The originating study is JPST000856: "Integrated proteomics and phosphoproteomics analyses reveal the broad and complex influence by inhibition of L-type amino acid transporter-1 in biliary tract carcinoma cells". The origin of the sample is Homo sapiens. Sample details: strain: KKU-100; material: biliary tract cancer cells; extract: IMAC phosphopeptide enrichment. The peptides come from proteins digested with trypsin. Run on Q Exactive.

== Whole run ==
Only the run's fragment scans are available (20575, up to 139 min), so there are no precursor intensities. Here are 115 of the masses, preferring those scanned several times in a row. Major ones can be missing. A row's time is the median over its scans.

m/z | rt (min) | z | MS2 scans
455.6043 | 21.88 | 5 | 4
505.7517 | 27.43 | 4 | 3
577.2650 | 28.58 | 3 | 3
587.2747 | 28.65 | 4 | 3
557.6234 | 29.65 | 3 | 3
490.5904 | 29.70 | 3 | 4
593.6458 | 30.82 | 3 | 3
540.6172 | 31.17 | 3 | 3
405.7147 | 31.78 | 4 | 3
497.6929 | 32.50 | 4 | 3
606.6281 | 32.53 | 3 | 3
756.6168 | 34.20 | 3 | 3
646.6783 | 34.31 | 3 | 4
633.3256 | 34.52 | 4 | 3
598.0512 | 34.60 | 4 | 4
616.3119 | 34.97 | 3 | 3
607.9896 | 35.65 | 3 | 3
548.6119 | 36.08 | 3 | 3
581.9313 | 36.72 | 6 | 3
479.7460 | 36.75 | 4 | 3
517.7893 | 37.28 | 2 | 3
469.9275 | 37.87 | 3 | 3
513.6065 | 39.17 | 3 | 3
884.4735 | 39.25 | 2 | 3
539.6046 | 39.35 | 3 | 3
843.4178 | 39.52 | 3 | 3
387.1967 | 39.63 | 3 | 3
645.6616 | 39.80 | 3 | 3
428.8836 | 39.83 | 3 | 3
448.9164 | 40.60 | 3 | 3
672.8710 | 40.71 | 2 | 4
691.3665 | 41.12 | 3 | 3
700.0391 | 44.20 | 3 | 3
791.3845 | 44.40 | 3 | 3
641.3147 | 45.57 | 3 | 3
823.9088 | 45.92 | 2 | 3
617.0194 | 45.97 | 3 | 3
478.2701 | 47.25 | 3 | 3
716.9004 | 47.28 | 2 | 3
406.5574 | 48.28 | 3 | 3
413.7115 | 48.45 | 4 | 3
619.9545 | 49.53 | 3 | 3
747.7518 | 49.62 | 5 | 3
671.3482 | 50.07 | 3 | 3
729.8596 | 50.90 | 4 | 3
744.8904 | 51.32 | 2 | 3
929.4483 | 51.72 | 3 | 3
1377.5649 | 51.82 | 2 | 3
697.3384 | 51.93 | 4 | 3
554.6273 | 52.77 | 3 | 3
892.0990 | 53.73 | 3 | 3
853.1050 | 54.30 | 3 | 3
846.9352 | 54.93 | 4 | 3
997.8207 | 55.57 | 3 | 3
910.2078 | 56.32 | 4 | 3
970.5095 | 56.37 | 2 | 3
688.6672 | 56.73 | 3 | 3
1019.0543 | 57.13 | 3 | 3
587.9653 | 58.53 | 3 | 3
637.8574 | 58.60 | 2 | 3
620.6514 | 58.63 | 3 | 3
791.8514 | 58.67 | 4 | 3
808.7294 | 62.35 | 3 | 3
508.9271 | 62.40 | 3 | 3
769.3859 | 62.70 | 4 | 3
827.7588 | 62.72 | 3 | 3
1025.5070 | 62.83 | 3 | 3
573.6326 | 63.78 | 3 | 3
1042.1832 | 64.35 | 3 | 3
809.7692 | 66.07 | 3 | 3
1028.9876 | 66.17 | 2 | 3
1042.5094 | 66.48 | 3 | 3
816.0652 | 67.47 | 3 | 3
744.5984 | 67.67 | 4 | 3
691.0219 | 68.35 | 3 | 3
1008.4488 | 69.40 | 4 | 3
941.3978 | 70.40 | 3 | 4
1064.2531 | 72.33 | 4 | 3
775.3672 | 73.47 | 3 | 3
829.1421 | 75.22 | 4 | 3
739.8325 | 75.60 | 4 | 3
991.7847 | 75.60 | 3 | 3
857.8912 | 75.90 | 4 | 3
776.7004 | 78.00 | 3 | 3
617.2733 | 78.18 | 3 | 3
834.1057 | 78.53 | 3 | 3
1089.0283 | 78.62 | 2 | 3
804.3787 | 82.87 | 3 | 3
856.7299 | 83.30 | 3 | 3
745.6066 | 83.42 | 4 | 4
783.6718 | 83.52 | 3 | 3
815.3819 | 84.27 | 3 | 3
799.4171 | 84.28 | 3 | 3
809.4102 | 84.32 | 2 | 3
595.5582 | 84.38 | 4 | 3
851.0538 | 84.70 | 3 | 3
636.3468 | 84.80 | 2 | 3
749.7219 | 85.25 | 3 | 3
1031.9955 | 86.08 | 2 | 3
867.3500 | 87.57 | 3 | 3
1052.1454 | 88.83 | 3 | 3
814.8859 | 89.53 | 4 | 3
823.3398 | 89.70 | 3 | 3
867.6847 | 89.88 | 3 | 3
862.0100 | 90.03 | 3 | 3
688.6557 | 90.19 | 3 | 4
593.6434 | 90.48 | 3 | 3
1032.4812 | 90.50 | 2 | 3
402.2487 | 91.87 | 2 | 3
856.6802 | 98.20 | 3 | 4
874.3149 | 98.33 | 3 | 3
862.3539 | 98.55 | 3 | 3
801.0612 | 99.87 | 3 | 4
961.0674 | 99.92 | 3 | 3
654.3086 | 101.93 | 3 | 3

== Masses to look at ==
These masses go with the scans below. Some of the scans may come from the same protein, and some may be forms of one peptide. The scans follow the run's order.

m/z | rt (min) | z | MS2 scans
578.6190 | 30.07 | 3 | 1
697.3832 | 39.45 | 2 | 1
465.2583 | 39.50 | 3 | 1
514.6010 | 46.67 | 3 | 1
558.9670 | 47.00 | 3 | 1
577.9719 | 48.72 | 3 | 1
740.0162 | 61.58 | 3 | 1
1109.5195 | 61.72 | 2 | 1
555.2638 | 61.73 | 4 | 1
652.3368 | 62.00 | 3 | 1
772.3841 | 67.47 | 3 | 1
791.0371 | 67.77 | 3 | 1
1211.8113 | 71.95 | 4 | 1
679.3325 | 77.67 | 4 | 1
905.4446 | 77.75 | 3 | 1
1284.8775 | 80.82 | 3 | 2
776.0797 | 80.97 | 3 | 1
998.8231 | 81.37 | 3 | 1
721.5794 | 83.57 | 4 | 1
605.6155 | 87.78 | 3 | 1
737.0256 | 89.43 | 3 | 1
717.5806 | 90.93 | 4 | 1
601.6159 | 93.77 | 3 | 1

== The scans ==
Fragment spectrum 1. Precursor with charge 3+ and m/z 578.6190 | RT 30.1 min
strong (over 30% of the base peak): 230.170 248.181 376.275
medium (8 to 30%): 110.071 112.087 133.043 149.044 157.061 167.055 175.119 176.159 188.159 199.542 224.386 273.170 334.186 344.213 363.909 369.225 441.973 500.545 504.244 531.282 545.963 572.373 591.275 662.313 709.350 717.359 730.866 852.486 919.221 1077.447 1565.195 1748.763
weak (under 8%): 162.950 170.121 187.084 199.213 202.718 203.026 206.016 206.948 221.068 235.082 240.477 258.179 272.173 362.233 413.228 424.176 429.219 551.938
Possible sequences:
#1 (+229.16)-NC(+57.02)SAST(+79.97)SQGRK(+229.16) (confidence 0.40)
#2 (+229.16)-NC(+57.02)SASTS(+79.97)QGRK(+229.16) (confidence 0.35)
#3 (+229.16)-NC(+57.02)SAS(+79.97)TSQGRK(+229.16) (confidence 0.25)
Explained peaks (best match): y1 = 376.28; b1 = 344.21; b2 = 504.24; b3 = 591.28; b4 = 662.31; y2-NH3++ = 258.18; y3-NH3 = 572.37; precursor-H3PO4+++ = 545.96; imm. R-NH3 = 112.09; imm. C(cam) = 133.04; whole tag = 230.17

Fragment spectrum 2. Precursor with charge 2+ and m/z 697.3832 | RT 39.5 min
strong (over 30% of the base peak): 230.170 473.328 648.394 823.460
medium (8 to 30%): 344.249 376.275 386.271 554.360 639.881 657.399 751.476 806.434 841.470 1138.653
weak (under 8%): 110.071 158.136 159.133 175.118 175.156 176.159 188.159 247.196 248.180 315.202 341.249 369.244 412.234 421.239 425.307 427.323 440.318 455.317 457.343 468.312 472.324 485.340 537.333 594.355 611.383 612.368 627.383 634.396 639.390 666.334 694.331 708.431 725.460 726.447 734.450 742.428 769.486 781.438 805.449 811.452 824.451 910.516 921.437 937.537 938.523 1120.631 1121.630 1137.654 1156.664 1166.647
Possible sequences:
#1 (+229.16)-MRASMDPK(+229.16) (confidence 0.70)
Explained peaks: y1 = 376.28; y2 = 473.33; b5 = 806.43; b6 = 921.44; y2-H2O = 455.32; whole tag = 230.17

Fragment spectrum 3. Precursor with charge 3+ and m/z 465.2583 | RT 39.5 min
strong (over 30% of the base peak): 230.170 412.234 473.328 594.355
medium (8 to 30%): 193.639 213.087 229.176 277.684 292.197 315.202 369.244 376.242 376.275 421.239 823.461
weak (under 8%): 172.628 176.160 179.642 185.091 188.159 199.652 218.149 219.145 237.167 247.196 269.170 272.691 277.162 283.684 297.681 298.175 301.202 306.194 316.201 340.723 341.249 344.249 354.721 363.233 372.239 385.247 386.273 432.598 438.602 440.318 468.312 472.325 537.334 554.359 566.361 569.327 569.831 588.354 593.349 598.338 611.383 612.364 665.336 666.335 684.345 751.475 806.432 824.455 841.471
Possible sequences:
#1 (+229.16)-MRASMDPK(+229.16) (confidence 0.80)
#2 (+229.16)-RMASMDPK(+229.16) (confidence 0.10)
Explained peaks (best match): y1 = 376.28; y2 = 473.33; y2++ = 237.17; whole tag = 230.17

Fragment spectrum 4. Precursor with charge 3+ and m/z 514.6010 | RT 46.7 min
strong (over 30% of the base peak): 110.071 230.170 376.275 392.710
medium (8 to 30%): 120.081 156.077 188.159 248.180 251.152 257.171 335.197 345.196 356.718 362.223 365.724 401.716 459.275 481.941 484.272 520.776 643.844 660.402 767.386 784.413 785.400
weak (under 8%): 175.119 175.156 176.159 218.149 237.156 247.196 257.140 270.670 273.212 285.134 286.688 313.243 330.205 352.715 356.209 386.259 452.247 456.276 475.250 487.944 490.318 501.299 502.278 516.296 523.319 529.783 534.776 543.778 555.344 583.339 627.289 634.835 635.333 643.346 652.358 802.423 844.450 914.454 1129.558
Possible sequences:
#1 (+229.16)-DRVS(+79.97)DFHK(+229.16) (confidence 0.99)
Explained peaks: y1 = 376.28; y2++ = 257.17; y3 = 660.40; b1 = 345.20; b2 = 501.30; b2++ = 251.15; y5-H3PO4 = 844.45; b2-NH3 = 484.27; b3-NH3 = 583.34; b4-H3PO4++ = 335.20; b5-H3PO4 = 784.41; b5-H3PO4++ = 392.71; b7-H3PO4++ = 534.78; precursor-H3PO4+++ = 481.94; internal FH-CO = 257.14; internal FH = 285.13; imm. H = 110.07; imm. F = 120.08; whole tag = 230.17

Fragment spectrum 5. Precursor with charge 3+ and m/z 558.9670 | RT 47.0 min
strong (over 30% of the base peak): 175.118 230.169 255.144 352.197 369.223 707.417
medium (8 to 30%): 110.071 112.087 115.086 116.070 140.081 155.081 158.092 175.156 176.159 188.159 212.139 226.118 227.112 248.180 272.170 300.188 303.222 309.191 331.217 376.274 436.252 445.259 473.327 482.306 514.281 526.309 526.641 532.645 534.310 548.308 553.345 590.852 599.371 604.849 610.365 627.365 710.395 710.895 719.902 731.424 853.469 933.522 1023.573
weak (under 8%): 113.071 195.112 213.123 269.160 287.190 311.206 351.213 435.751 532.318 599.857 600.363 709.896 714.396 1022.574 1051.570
Possible sequences:
#1 (+229.16)-TNS(+79.97)LSRPGALPPR (confidence 0.98)
Explained peaks: y1 = 175.12; y2 = 272.17; y3 = 369.22; y4 = 482.31; y5 = 553.35; y6 = 610.37; y7 = 707.42; y10++ = 532.32; b1 = 331.22; b2 = 445.26; y1-NH3 = 158.09; y2-NH3 = 255.14; y3-H2O = 351.21; y3-NH3 = 352.20; y9-NH3 = 933.52; b3-H3PO4 = 514.28; b4-H3PO4 = 627.37; b5-H3PO4 = 714.40; b6-H3PO4++ = 435.75; b9-H3PO4++ = 548.31; b10-H3PO4++ = 604.85; a1 = 303.22; precursor-H3PO4+++ = 526.31; internal PG = 155.08; internal PP = 195.11; internal PGA = 226.12; internal PGALP = 436.25; imm. R-NH3 = 112.09; whole tag = 230.17

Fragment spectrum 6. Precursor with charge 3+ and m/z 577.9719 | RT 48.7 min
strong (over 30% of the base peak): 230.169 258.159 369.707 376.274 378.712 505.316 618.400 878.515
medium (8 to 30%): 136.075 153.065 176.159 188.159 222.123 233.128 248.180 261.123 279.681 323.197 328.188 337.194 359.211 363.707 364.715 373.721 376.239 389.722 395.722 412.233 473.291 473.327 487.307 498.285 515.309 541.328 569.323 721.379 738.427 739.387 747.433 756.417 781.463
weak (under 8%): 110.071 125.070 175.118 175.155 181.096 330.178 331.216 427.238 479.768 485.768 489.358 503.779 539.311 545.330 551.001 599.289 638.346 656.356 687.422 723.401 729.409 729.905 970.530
Possible sequences:
#1 (+229.16)-ERAS(+79.97)TPYIEK(+229.16) (confidence 0.50)
#2 (+229.16)-ERAST(+79.97)PYIEK(+229.16) (confidence 0.50)
Explained peaks (best match): y1 = 376.27; y2 = 505.32; y3 = 618.40; y4 = 781.46; y5 = 878.52; b1 = 359.21; b2 = 515.31; b2++ = 258.16; y2-H2O = 487.31; b2-NH3 = 498.29; b3-NH3 = 569.32; b4-H3PO4++ = 328.19; b5-H3PO4 = 756.42; b5-H3PO4++ = 378.71; b6-H3PO4++ = 427.24; a1 = 331.22; internal PY-CO = 233.13; internal PY = 261.12; imm. Y = 136.08; whole tag = 230.17

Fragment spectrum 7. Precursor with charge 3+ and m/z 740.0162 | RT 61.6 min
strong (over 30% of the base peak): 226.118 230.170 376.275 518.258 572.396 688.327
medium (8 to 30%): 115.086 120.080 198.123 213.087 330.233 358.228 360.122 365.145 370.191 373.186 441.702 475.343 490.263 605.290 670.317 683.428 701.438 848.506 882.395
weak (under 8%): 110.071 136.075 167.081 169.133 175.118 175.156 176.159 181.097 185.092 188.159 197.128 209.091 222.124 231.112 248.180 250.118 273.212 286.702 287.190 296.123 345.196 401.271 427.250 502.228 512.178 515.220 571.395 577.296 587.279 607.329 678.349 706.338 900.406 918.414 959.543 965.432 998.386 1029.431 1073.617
Possible sequences:
#1 (+229.16)-GAC(+57.02)ST(+79.97)PDM(+15.99)PQFEPVK(+229.16) (confidence 0.98)
Explained peaks: y1 = 376.28; y2 = 475.34; y3 = 572.40; y3++ = 286.70; y4 = 701.44; y5 = 848.51; y7 = 1073.62; b1 = 287.19; b2 = 358.23; b3 = 518.26; b4 = 605.29; b7 = 998.39; y4-H2O = 683.43; y6-NH3 = 959.54; b4-H2O = 587.28; b5-H3PO4 = 688.33; b7-H3PO4 = 900.41; a2 = 330.23; a3 = 490.26; a4 = 577.30; internal PV-CO = 169.13; internal PD-CO = 185.09; internal PV = 197.13; internal PQ-CO = 198.12; internal PD = 213.09; internal PQ = 226.12; internal PDM(+15.99) = 360.12; internal PQF = 373.19; internal PQFE = 502.23; imm. F = 120.08; whole tag = 230.17

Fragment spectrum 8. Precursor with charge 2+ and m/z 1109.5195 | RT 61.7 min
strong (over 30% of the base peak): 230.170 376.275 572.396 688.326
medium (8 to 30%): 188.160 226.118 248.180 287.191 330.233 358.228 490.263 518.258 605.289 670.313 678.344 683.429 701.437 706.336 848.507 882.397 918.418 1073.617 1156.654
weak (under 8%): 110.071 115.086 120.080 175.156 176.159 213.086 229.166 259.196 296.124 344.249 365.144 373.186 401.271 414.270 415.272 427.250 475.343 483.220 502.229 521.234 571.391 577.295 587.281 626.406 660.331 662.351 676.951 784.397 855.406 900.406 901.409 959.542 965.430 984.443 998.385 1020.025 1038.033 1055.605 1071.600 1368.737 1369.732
Same neutral mass as scan 7, at another charge and at about the same time. The peaks in common include that scan's b4, b7, y1, y2, y3, y4, y5 and y7.
Possible sequences:
#1 (+229.16)-GAC(+57.02)ST(+79.97)PDM(+15.99)PQFEPVK(+229.16) (confidence 0.98)
Explained peaks: y1 = 376.28; y2 = 475.34; y3 = 572.40; y4 = 701.44; y5 = 848.51; y7 = 1073.62; b1 = 287.19; b2 = 358.23; b3 = 518.26; b4 = 605.29; b7 = 998.39; y4-H2O = 683.43; y6-NH3 = 959.54; y7-H2O = 1055.61; y8-CH4SO = 1156.65; y10-CH4SO = 1368.74; b4-H2O = 587.28; b5-H3PO4 = 688.33; b7-H3PO4 = 900.41; a1 = 259.20; a2 = 330.23; a3 = 490.26; a4 = 577.30; internal PD = 213.09; internal PQ = 226.12; internal PQF = 373.19; internal PQFE = 502.23; imm. F = 120.08; whole tag = 230.17; b7-H3PO4 iso1 = 901.41; y10-CH4SO iso1 = 1369.73

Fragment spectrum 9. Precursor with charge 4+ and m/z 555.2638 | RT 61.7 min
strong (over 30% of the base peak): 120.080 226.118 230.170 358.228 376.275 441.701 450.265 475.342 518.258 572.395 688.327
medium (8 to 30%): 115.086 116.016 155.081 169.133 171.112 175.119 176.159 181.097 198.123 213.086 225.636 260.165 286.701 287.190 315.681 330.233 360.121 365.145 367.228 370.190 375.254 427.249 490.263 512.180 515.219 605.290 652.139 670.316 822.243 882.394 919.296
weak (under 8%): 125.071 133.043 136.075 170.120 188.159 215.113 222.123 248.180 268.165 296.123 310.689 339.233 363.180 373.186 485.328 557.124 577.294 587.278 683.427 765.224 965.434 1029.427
The same neutral mass as scan 7, at another charge and at about the same time. Shared peaks include that scan's b1, b2, b3, b4, y1, y2, y3 and y3++.
Possible sequences:
#1 (+229.16)-GAC(+57.02)ST(+79.97)PDM(+15.99)PQFEPVK(+229.16) (confidence 0.95)
Explained peaks: y1 = 376.28; y2 = 475.34; y3 = 572.40; y3++ = 286.70; b1 = 287.19; b2 = 358.23; b3 = 518.26; b4 = 605.29; y4-H2O = 683.43; b4-H2O = 587.28; b5-H3PO4 = 688.33; a2 = 330.23; a3 = 490.26; a4 = 577.29; internal PQ-CO = 198.12; internal PD = 213.09; internal PQ = 226.12; internal PDM(+15.99) = 360.12; internal PQF = 373.19; imm. F = 120.08; imm. C(cam) = 133.04; whole tag = 230.17

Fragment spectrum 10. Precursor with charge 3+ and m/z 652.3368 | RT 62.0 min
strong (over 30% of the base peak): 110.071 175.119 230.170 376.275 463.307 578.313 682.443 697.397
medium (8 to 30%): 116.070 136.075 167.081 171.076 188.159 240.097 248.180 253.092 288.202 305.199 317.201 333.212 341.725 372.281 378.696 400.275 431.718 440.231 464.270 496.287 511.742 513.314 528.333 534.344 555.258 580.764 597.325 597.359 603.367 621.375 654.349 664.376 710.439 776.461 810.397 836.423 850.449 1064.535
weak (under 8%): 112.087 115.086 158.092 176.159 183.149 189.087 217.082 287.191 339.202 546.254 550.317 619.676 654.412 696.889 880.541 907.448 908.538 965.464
Possible sequences:
#1 (+229.16)-GLQS(+79.97)LPTHDPSPLQR (confidence 0.75)
#2 (+229.16)-GLQSLPT(+79.97)HDPSPLQR (confidence 0.20)
Explained peaks (best match): y1 = 175.12; y4 = 513.31; y6 = 697.40; b1 = 287.19; b2 = 400.28; b3 = 528.33; y1-NH3 = 158.09; y4-NH3 = 496.29; b4-H3PO4 = 597.36; b5-H3PO4 = 710.44; b7-H3PO4 = 908.54; a2 = 372.28; precursor-H3PO4+++ = 619.68; internal PLQ = 339.20; imm. H = 110.07; imm. R-NH3 = 112.09; whole tag = 230.17

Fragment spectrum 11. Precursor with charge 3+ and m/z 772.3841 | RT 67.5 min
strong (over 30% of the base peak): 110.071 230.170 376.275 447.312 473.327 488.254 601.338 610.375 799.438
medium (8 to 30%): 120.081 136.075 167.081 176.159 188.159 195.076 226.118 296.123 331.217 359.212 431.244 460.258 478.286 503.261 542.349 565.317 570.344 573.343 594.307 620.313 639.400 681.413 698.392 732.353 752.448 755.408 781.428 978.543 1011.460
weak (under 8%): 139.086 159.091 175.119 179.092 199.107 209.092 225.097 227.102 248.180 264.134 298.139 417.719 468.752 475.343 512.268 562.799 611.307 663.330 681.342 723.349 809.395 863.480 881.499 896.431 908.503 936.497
Possible sequences:
#1 (+229.16)-EEIPTHSFS(+79.97)PEAAYAK(+229.16) (confidence 0.60)
#2 (+229.16)-EEIPTHS(+79.97)FSPEAAYAK(+229.16) (confidence 0.40)
Explained peaks (best match): y1 = 376.28; y2 = 447.31; y3 = 610.38; y4 = 681.41; y5 = 752.45; y6 = 881.50; y7 = 978.54; b1 = 359.21; b2 = 488.25; b3 = 601.34; b4 = 698.39; b5 = 799.44; b6 = 936.50; b6++ = 468.75; b7++ = 512.27; y6-H2O = 863.48; b5-H2O = 781.43; b7-H2O++ = 503.26; b9-H3PO4++ = 620.31; a1 = 331.22; a2 = 460.26; a3 = 573.34; a6 = 908.50; internal PT = 199.11; internal PE-H2O = 209.09; internal HS = 225.10; internal PE = 227.10; internal PEA = 298.14; imm. H = 110.07; imm. F = 120.08; imm. Y = 136.08; whole tag = 230.17

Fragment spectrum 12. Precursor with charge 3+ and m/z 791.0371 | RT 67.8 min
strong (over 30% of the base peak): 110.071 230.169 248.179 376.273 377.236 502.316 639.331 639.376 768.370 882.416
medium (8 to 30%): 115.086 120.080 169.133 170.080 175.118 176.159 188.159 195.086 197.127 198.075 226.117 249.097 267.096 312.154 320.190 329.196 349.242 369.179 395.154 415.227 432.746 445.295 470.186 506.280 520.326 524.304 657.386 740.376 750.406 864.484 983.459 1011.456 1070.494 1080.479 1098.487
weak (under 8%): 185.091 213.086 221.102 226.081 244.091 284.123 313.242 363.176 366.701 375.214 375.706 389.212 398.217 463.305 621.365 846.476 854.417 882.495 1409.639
Possible sequences:
#1 (+229.16)-FFDENESPVDPQHGS(+79.97)K(+229.16) (confidence 0.98)
Explained peaks: y1 = 376.27; y4++ = 369.18; b1 = 377.24; b2 = 524.30; b3 = 639.33; b4 = 768.37; b5 = 882.42; b6 = 1011.46; b7 = 1098.49; b10 = 1409.64; y2-H3PO4 = 445.30; y3-H3PO4 = 502.32; y4-H3PO4 = 639.38; y4-H3PO4++ = 320.19; y6-H3PO4 = 864.48; y6-H3PO4++ = 432.75; b7-H2O = 1080.48; a1 = 349.24; a4 = 740.38; a5 = 854.42; a6 = 983.46; a7 = 1070.49; internal PV-CO = 169.13; internal SP = 185.09; internal HG = 195.09; internal PV = 197.13; internal DP = 213.09; internal EN-H2O = 226.08; internal PQ = 226.12; internal EN = 244.09; internal PVD = 312.15; internal PQH = 363.18; imm. H = 110.07; imm. F = 120.08; whole tag = 230.17

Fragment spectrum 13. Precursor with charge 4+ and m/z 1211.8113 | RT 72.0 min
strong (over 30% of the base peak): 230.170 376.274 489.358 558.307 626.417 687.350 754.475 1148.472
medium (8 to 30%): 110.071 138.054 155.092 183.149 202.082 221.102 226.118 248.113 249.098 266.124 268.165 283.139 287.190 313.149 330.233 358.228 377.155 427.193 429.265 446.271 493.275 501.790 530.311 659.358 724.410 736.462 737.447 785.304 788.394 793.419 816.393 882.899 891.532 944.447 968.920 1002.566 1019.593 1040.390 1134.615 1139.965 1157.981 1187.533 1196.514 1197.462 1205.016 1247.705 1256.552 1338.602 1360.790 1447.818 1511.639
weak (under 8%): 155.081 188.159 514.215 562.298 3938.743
Possible sequences:
#1 (+229.16)-GAAEEEQQDS(+79.97)GS(+79.97)EPRGDEDDIPLGPQSNVSLLDQHQHLK(+229.16) (confidence 0.95)
Explained peaks: y1 = 376.27; y2 = 489.36; y3 = 626.42; y4 = 754.48; y5 = 891.53; y5++ = 446.27; y6 = 1019.59; y7 = 1134.62; y8 = 1247.71; y9 = 1360.79; y10 = 1447.82; y10++ = 724.41; b1 = 287.19; b2 = 358.23; b3 = 429.27; b4 = 558.31; b5 = 687.35; b6 = 816.39; b7 = 944.45; b9 = 1187.53; y4-H2O = 736.46; y4-NH3 = 737.45; y6-NH3 = 1002.57; y6-NH3++ = 501.79; b10-H3PO4 = 1256.55; b20-H3PO4++ = 1197.46; a2 = 330.23; a4 = 530.31; a5 = 659.36; a6 = 788.39; internal GP = 155.08; internal SN = 202.08; internal PQ = 226.12; internal QH = 266.12; internal PLG = 268.17; internal GPQ = 283.14; internal PQS = 313.15; internal PQSN = 427.19; internal PLGPQ = 493.28; imm. H = 110.07; whole tag = 230.17

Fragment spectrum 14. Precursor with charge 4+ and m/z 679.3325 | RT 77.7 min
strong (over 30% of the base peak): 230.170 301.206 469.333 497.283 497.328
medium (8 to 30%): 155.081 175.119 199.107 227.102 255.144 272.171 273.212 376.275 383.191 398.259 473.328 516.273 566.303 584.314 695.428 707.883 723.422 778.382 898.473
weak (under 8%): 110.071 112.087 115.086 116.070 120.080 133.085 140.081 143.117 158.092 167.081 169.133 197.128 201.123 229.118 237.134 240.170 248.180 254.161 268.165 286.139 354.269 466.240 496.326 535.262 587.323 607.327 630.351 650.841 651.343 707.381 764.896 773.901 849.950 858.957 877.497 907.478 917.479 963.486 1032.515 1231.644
Possible sequences:
#1 (+229.16)-APVPEPGLDLSLS(+79.97)PRPDS(+79.97)PQPR (confidence 0.55)
#2 (+229.16)-APVPEPGLDLS(+79.97)LSPRPDS(+79.97)PQPR (confidence 0.40)
Explained peaks (best match): y1 = 175.12; y2 = 272.17; y4 = 497.28; b1 = 301.21; b2 = 398.26; b3 = 497.33; b5 = 723.42; b7 = 877.50; y1-NH3 = 158.09; y2-H2O = 254.16; y2-NH3 = 255.14; y5-H3PO4 = 566.30; y7-H3PO4 = 778.38; y9-H3PO4++ = 516.27; a1 = 273.21; a3 = 469.33; a5 = 695.43; internal PG = 155.08; internal PV-CO = 169.13; internal PV = 197.13; internal PE-CO = 199.11; internal LS = 201.12; internal PE = 227.10; internal LD = 229.12; internal PGL = 268.17; internal GLD = 286.14; internal PGLD = 383.19; internal PRPD = 466.24; imm. R-NH3 = 112.09; whole tag = 230.17

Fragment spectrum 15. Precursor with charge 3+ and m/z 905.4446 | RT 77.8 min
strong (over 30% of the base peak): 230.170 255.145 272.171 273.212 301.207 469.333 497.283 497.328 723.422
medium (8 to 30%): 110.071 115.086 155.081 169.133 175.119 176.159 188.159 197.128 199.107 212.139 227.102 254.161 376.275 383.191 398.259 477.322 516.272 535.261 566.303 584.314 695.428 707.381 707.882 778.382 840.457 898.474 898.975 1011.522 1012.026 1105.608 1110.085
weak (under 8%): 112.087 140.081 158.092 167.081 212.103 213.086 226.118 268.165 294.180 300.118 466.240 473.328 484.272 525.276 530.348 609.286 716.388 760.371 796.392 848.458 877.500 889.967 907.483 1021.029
Possible sequences:
#1 (+229.16)-APVPEPGLDLSLS(+79.97)PRPDS(+79.97)PQPR (confidence 0.60)
#2 (+229.16)-APVPEPGLDLS(+79.97)LS(+79.97)PRPDSPQPR (confidence 0.30)
#3 (+229.16)-APVPEPGLDLS(+79.97)LSPRPDS(+79.97)PQPR (confidence 0.10)
Explained peaks (best match): y1 = 175.12; y2 = 272.17; y4 = 497.28; b1 = 301.21; b2 = 398.26; b3 = 497.33; b5 = 723.42; b7 = 877.50; b9 = 1105.61; y1-NH3 = 158.09; y2-H2O = 254.16; y2-NH3 = 255.15; y5-H3PO4 = 566.30; y7-H3PO4 = 778.38; y9-H3PO4++ = 516.27; a1 = 273.21; a3 = 469.33; a5 = 695.43; internal PG = 155.08; internal PV-CO = 169.13; internal PV = 197.13; internal PE-CO = 199.11; internal PD = 213.09; internal PQ = 226.12; internal PE = 227.10; internal PGL = 268.17; internal PVP = 294.18; internal PGLD = 383.19; internal PRPD = 466.24; internal PEPGLD = 609.29; imm. R-NH3 = 112.09; whole tag = 230.17

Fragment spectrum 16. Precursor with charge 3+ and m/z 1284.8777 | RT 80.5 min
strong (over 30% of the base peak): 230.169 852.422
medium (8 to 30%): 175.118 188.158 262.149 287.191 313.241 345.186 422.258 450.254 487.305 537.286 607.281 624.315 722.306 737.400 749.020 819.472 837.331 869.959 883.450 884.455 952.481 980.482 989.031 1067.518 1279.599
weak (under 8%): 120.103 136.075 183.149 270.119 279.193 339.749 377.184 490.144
Possible sequences:
#1 (+229.16)-GYSSLDQSPDEK(+229.16)PLVALDT(+79.97)DS(+79.97)DDDFDM(+15.99)SR (confidence 0.35)
#2 (+229.16)-GYSSLDQSPDEK(+229.16)PLVALDTDS(+79.97)DDDFDM(+15.99)S(+79.97)R (confidence 0.30)
#3 (+229.16)-GYSSLDQSPDEK(+229.16)PLVALDT(+79.97)DSDDDFDM(+15.99)S(+79.97)R (confidence 0.25)
Explained peaks (best match): y1 = 175.12; y2 = 262.15; b1 = 287.19; b2 = 450.25; b3 = 537.29; b4 = 624.32; b5 = 737.40; b6 = 852.42; b7 = 980.48; b8 = 1067.52; b10 = 1279.60; b12++ = 883.45; y3-CH4SO = 345.19; y5-CH4SO = 607.28; y6-CH4SO = 722.31; y7-CH4SO = 837.33; a2 = 422.26; internal EK(+229.16) = 487.31; imm. Y = 136.08; whole tag = 230.17

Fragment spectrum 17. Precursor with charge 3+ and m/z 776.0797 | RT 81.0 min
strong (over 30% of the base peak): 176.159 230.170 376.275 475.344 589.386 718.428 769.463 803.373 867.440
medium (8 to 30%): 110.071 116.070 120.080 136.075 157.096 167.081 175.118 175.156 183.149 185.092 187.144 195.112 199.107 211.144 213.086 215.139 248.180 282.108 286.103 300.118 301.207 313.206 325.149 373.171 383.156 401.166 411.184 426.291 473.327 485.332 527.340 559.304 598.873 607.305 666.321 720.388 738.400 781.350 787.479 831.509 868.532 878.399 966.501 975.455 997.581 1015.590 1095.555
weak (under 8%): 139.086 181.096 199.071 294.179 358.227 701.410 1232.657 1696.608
Possible sequences:
#1 (+229.16)-T(+79.97)ITLEVEPSDTIENVK(+229.16) (confidence 0.99)
Explained peaks: y1 = 376.28; y2 = 475.34; y3 = 589.39; y4 = 718.43; y5 = 831.51; b1 = 411.18; b4 = 738.40; b5 = 867.44; b6 = 966.50; b7 = 1095.56; y8-NH3++ = 559.30; b2-H3PO4 = 426.29; b3-H3PO4 = 527.34; b3-H2O = 607.31; b4-H2O = 720.39; b5-H3PO4 = 769.46; b6-H3PO4 = 868.53; b7-H3PO4 = 997.58; internal PSD-H2O = 282.11; internal PSD = 300.12; internal PSDT = 401.17; whole tag = 230.17

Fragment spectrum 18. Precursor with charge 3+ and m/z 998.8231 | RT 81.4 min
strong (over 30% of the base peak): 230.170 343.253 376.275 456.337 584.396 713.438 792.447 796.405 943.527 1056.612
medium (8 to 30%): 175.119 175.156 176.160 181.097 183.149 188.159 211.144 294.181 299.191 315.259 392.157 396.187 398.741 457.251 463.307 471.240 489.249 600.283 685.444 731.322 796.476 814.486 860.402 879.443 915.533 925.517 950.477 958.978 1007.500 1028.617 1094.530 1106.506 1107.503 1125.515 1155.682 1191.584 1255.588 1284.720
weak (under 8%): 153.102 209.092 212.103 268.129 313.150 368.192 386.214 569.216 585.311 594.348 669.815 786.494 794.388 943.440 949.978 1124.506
Possible sequences:
#1 (+229.16)-LLQETELVEPLT(+79.97)PSGAM(+15.99)PNQAQM(+15.99)R (confidence 0.55)
#2 (+229.16)-LLQETELVEPLTPS(+79.97)GAM(+15.99)PNQAQM(+15.99)R (confidence 0.30)
Explained peaks (best match): y1 = 175.12; y7 = 860.40; b1 = 343.25; b2 = 456.34; b3 = 584.40; b4 = 713.44; b5 = 814.49; b6 = 943.53; b7 = 1056.61; b8 = 1155.68; b9 = 1284.72; y3-CH4SO = 386.21; y4-CH4SO = 457.25; y5-CH4SO = 585.31; y7-CH4SO = 796.41; y8-CH4SO = 943.44; y12-CH4SO = 1255.59; b5-H2O = 796.48; b6-H2O = 925.52; a1 = 315.26; a4 = 685.44; a5 = 786.49; a6 = 915.53; a7 = 1028.62; internal PSGA = 313.15; internal PLT(+79.97) = 392.16; whole tag = 230.17

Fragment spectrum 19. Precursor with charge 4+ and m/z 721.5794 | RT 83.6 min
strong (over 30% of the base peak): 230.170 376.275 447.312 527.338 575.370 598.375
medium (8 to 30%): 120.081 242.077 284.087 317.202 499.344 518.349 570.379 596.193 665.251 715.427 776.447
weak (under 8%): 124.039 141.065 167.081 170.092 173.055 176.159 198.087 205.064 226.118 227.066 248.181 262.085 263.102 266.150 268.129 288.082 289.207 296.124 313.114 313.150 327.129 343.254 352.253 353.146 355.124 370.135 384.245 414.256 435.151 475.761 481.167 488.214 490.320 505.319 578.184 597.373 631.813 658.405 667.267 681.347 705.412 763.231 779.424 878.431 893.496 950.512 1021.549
Possible sequences:
#1 (+229.16)-SPLAPS(+79.97)EGAGS(+79.97)DVFDGDLGM(+15.99)GAAK(+229.16) (confidence 0.99)
Explained peaks: y1 = 376.28; y2 = 447.31; y3 = 518.35; y4 = 575.37; y6 = 779.42; b1 = 317.20; b2 = 414.26; b3 = 527.34; b4 = 598.38; y5-CH4SO = 658.41; y6-CH4SO = 715.43; b7-H3PO4 = 893.50; b8-H3PO4 = 950.51; b9-H3PO4 = 1021.55; a1 = 289.21; a3 = 499.34; a4 = 570.38; internal DG = 173.06; internal GM(+15.99) = 205.06; internal GM(+15.99)G = 262.09; internal FD = 263.10; internal DGD = 288.08; internal FDGD = 435.15; imm. F = 120.08; whole tag = 230.17

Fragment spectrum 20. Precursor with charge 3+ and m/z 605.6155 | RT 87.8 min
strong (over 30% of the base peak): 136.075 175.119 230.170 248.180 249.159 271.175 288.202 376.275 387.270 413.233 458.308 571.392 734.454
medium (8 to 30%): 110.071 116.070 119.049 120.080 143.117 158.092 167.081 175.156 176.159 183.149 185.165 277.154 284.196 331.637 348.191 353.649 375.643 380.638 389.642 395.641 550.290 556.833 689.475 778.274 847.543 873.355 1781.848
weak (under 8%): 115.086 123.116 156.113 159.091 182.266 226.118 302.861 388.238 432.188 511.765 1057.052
Possible sequences: no peptide assigned

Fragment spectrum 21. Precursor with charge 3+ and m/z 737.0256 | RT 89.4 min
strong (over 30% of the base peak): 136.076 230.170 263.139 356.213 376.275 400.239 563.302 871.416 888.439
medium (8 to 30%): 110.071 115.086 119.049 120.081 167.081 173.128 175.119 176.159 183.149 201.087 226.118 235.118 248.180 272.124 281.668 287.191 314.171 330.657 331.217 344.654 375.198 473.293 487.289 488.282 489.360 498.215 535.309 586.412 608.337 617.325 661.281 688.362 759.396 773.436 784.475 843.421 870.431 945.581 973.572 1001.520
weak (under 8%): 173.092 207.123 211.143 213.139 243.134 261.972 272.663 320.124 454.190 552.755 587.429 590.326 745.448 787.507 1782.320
Possible sequences:
#1 (+229.16)-TS(+79.97)YPIYSSIEAAELAER (confidence 0.98)
Explained peaks: y1 = 175.12; y3 = 375.20; y4 = 488.28; y5 = 617.33; y6 = 688.36; y7 = 759.40; y8 = 888.44; y9 = 1001.52; b1 = 331.22; b2 = 498.22; b3 = 661.28; b5 = 871.42; y8-H2O = 870.43; b2-H3PO4 = 400.24; b3-H3PO4 = 563.30; b5-H3PO4 = 773.44; a5 = 843.42; internal EA-CO = 173.09; internal PI-CO = 183.15; internal EA = 201.09; internal PI = 211.14; internal IE = 243.13; internal EAA = 272.12; internal IEA = 314.17; imm. Y = 136.08; whole tag = 230.17

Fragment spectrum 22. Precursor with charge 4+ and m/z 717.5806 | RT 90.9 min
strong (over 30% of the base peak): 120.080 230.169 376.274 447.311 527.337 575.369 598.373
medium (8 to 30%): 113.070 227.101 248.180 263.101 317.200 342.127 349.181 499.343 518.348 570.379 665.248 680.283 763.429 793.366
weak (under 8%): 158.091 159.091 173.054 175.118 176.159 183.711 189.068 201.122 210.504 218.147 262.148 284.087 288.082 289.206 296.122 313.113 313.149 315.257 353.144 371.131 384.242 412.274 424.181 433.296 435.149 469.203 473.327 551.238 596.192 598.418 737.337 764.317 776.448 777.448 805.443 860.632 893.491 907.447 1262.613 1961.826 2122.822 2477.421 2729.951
Relative to scan 19, the neutral mass is about 16.00 Da lighter. Recurring here: scan 19's b1, b3, b4, y1, y2, y3 and y4. Shifted by that mass: scan 19's y6 to 763.43.
Possible sequences:
#1 (+229.16)-SPLAPS(+79.97)EGAGS(+79.97)DVFDGDLGMGAAK(+229.16) (confidence 0.90)
Explained peaks: y1 = 376.27; y2 = 447.31; y3 = 518.35; y4 = 575.37; y6 = 763.43; b1 = 317.20; b3 = 527.34; b4 = 598.37; b7-H3PO4 = 893.49; a1 = 289.21; a3 = 499.34; a4 = 570.38; internal DG = 173.05; internal GM = 189.07; internal FD = 263.10; internal DGD = 288.08; internal FDGD = 435.15; imm. F = 120.08; whole tag = 230.17

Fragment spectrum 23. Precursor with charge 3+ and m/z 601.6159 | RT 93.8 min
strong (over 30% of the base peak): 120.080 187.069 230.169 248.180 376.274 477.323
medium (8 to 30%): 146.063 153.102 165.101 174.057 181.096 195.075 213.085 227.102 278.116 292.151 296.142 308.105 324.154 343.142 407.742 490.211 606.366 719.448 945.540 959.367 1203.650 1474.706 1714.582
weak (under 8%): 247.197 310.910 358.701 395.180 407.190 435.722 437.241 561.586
Possible sequences:
#1 (+42.01)-MFC(+57.02)VT(+79.97)PPELETK(+229.16) (confidence 0.99)
Explained peaks: y1 = 376.27; y2 = 477.32; y3 = 606.37; y4 = 719.45; y6 = 945.54; b1 = 174.06; a1 = 146.06; internal PPE = 324.15; internal PPEL = 437.24; imm. F = 120.08; whole tag = 230.17

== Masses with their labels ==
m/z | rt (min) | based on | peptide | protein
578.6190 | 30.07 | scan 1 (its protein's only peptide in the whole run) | (+229.16)-NC(+57.02)SAST(+79.97)SQGRK(+229.16) (site uncertain) | ARL6IP4 (rests on one peptide)
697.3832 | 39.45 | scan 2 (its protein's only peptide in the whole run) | (+229.16)-MRASMDPK(+229.16) (uncertain) | DNTTIP2, if the peptide is right (rests on one peptide)
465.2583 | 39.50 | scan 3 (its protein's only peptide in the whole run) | (+229.16)-MRASMDPK(+229.16) (uncertain) | DNTTIP2, if the peptide is right (rests on one peptide)
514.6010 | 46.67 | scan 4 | (+229.16)-DRVS(+79.97)DFHK(+229.16) | GOLM2
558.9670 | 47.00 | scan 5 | (+229.16)-TNS(+79.97)LSRPGALPPR | SH3KBP1
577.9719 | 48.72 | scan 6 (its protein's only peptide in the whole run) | (+229.16)-ERAS(+79.97)TPYIEK(+229.16) (site uncertain) | TBRG4 (rests on one peptide)
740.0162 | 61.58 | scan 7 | (+229.16)-GAC(+57.02)ST(+79.97)PDM(+15.99)PQFEPVK(+229.16) | EPB41L1
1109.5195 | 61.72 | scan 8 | (+229.16)-GAC(+57.02)ST(+79.97)PDM(+15.99)PQFEPVK(+229.16) | EPB41L1
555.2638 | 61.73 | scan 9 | (+229.16)-GAC(+57.02)ST(+79.97)PDM(+15.99)PQFEPVK(+229.16) | EPB41L1
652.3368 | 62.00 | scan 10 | (+229.16)-GLQS(+79.97)LPTHDPSPLQR (site uncertain) | ERBB2
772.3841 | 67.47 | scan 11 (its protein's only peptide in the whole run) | (+229.16)-EEIPTHSFS(+79.97)PEAAYAK(+229.16) (site uncertain) | TMEM135 (rests on one peptide)
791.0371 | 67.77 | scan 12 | (+229.16)-FFDENESPVDPQHGS(+79.97)K(+229.16) | GOLM2
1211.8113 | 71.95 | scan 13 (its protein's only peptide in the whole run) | (+229.16)-GAAEEEQQDS(+79.97)GS(+79.97)EPRGDEDDIPLGPQSNVSLLDQHQHLK(+229.16) | DDX41 (rests on one peptide)
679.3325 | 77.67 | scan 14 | (+229.16)-APVPEPGLDLSLS(+79.97)PRPDS(+79.97)PQPR (site uncertain) | PPP1R35
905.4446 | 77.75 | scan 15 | (+229.16)-APVPEPGLDLSLS(+79.97)PRPDS(+79.97)PQPR (site uncertain) | PPP1R35
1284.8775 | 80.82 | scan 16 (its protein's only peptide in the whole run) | (+229.16)-GYSSLDQSPDEK(+229.16)PLVALDT(+79.97)DS(+79.97)DDDFDM(+15.99)SR (site uncertain) | FAM219A (rests on one peptide)
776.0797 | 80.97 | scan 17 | (+229.16)-T(+79.97)ITLEVEPSDTIENVK(+229.16) | UBA52 (or a close relative)
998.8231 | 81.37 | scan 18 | (+229.16)-LLQETELVEPLT(+79.97)PSGAM(+15.99)PNQAQM(+15.99)R (site uncertain) | ERBB2
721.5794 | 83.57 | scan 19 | (+229.16)-SPLAPS(+79.97)EGAGS(+79.97)DVFDGDLGM(+15.99)GAAK(+229.16) | ERBB2
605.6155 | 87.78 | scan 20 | unlabelled | -
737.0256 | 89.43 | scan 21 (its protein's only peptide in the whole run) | (+229.16)-TS(+79.97)YPIYSSIEAAELAER | EVA1C (rests on one peptide)
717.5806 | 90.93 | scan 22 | (+229.16)-SPLAPS(+79.97)EGAGS(+79.97)DVFDGDLGMGAAK(+229.16) | ERBB2
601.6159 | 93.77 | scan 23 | (+42.01)-MFC(+57.02)VT(+79.97)PPELETK(+229.16) | PRPSAP2

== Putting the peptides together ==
- Scans 4 and 12: 2 peptides of Protein GOLM2 (GOLM2, Q6P4E1). These scans cover residues 347-354 and 360-375 of its 436 residues.
- Scans 10, 18, 19 and 22: 3 peptides of Receptor tyrosine-protein kinase erbB-2 (ERBB2, P04626). These scans cover residues 690-713 and 1073-1111 of its 1255 residues.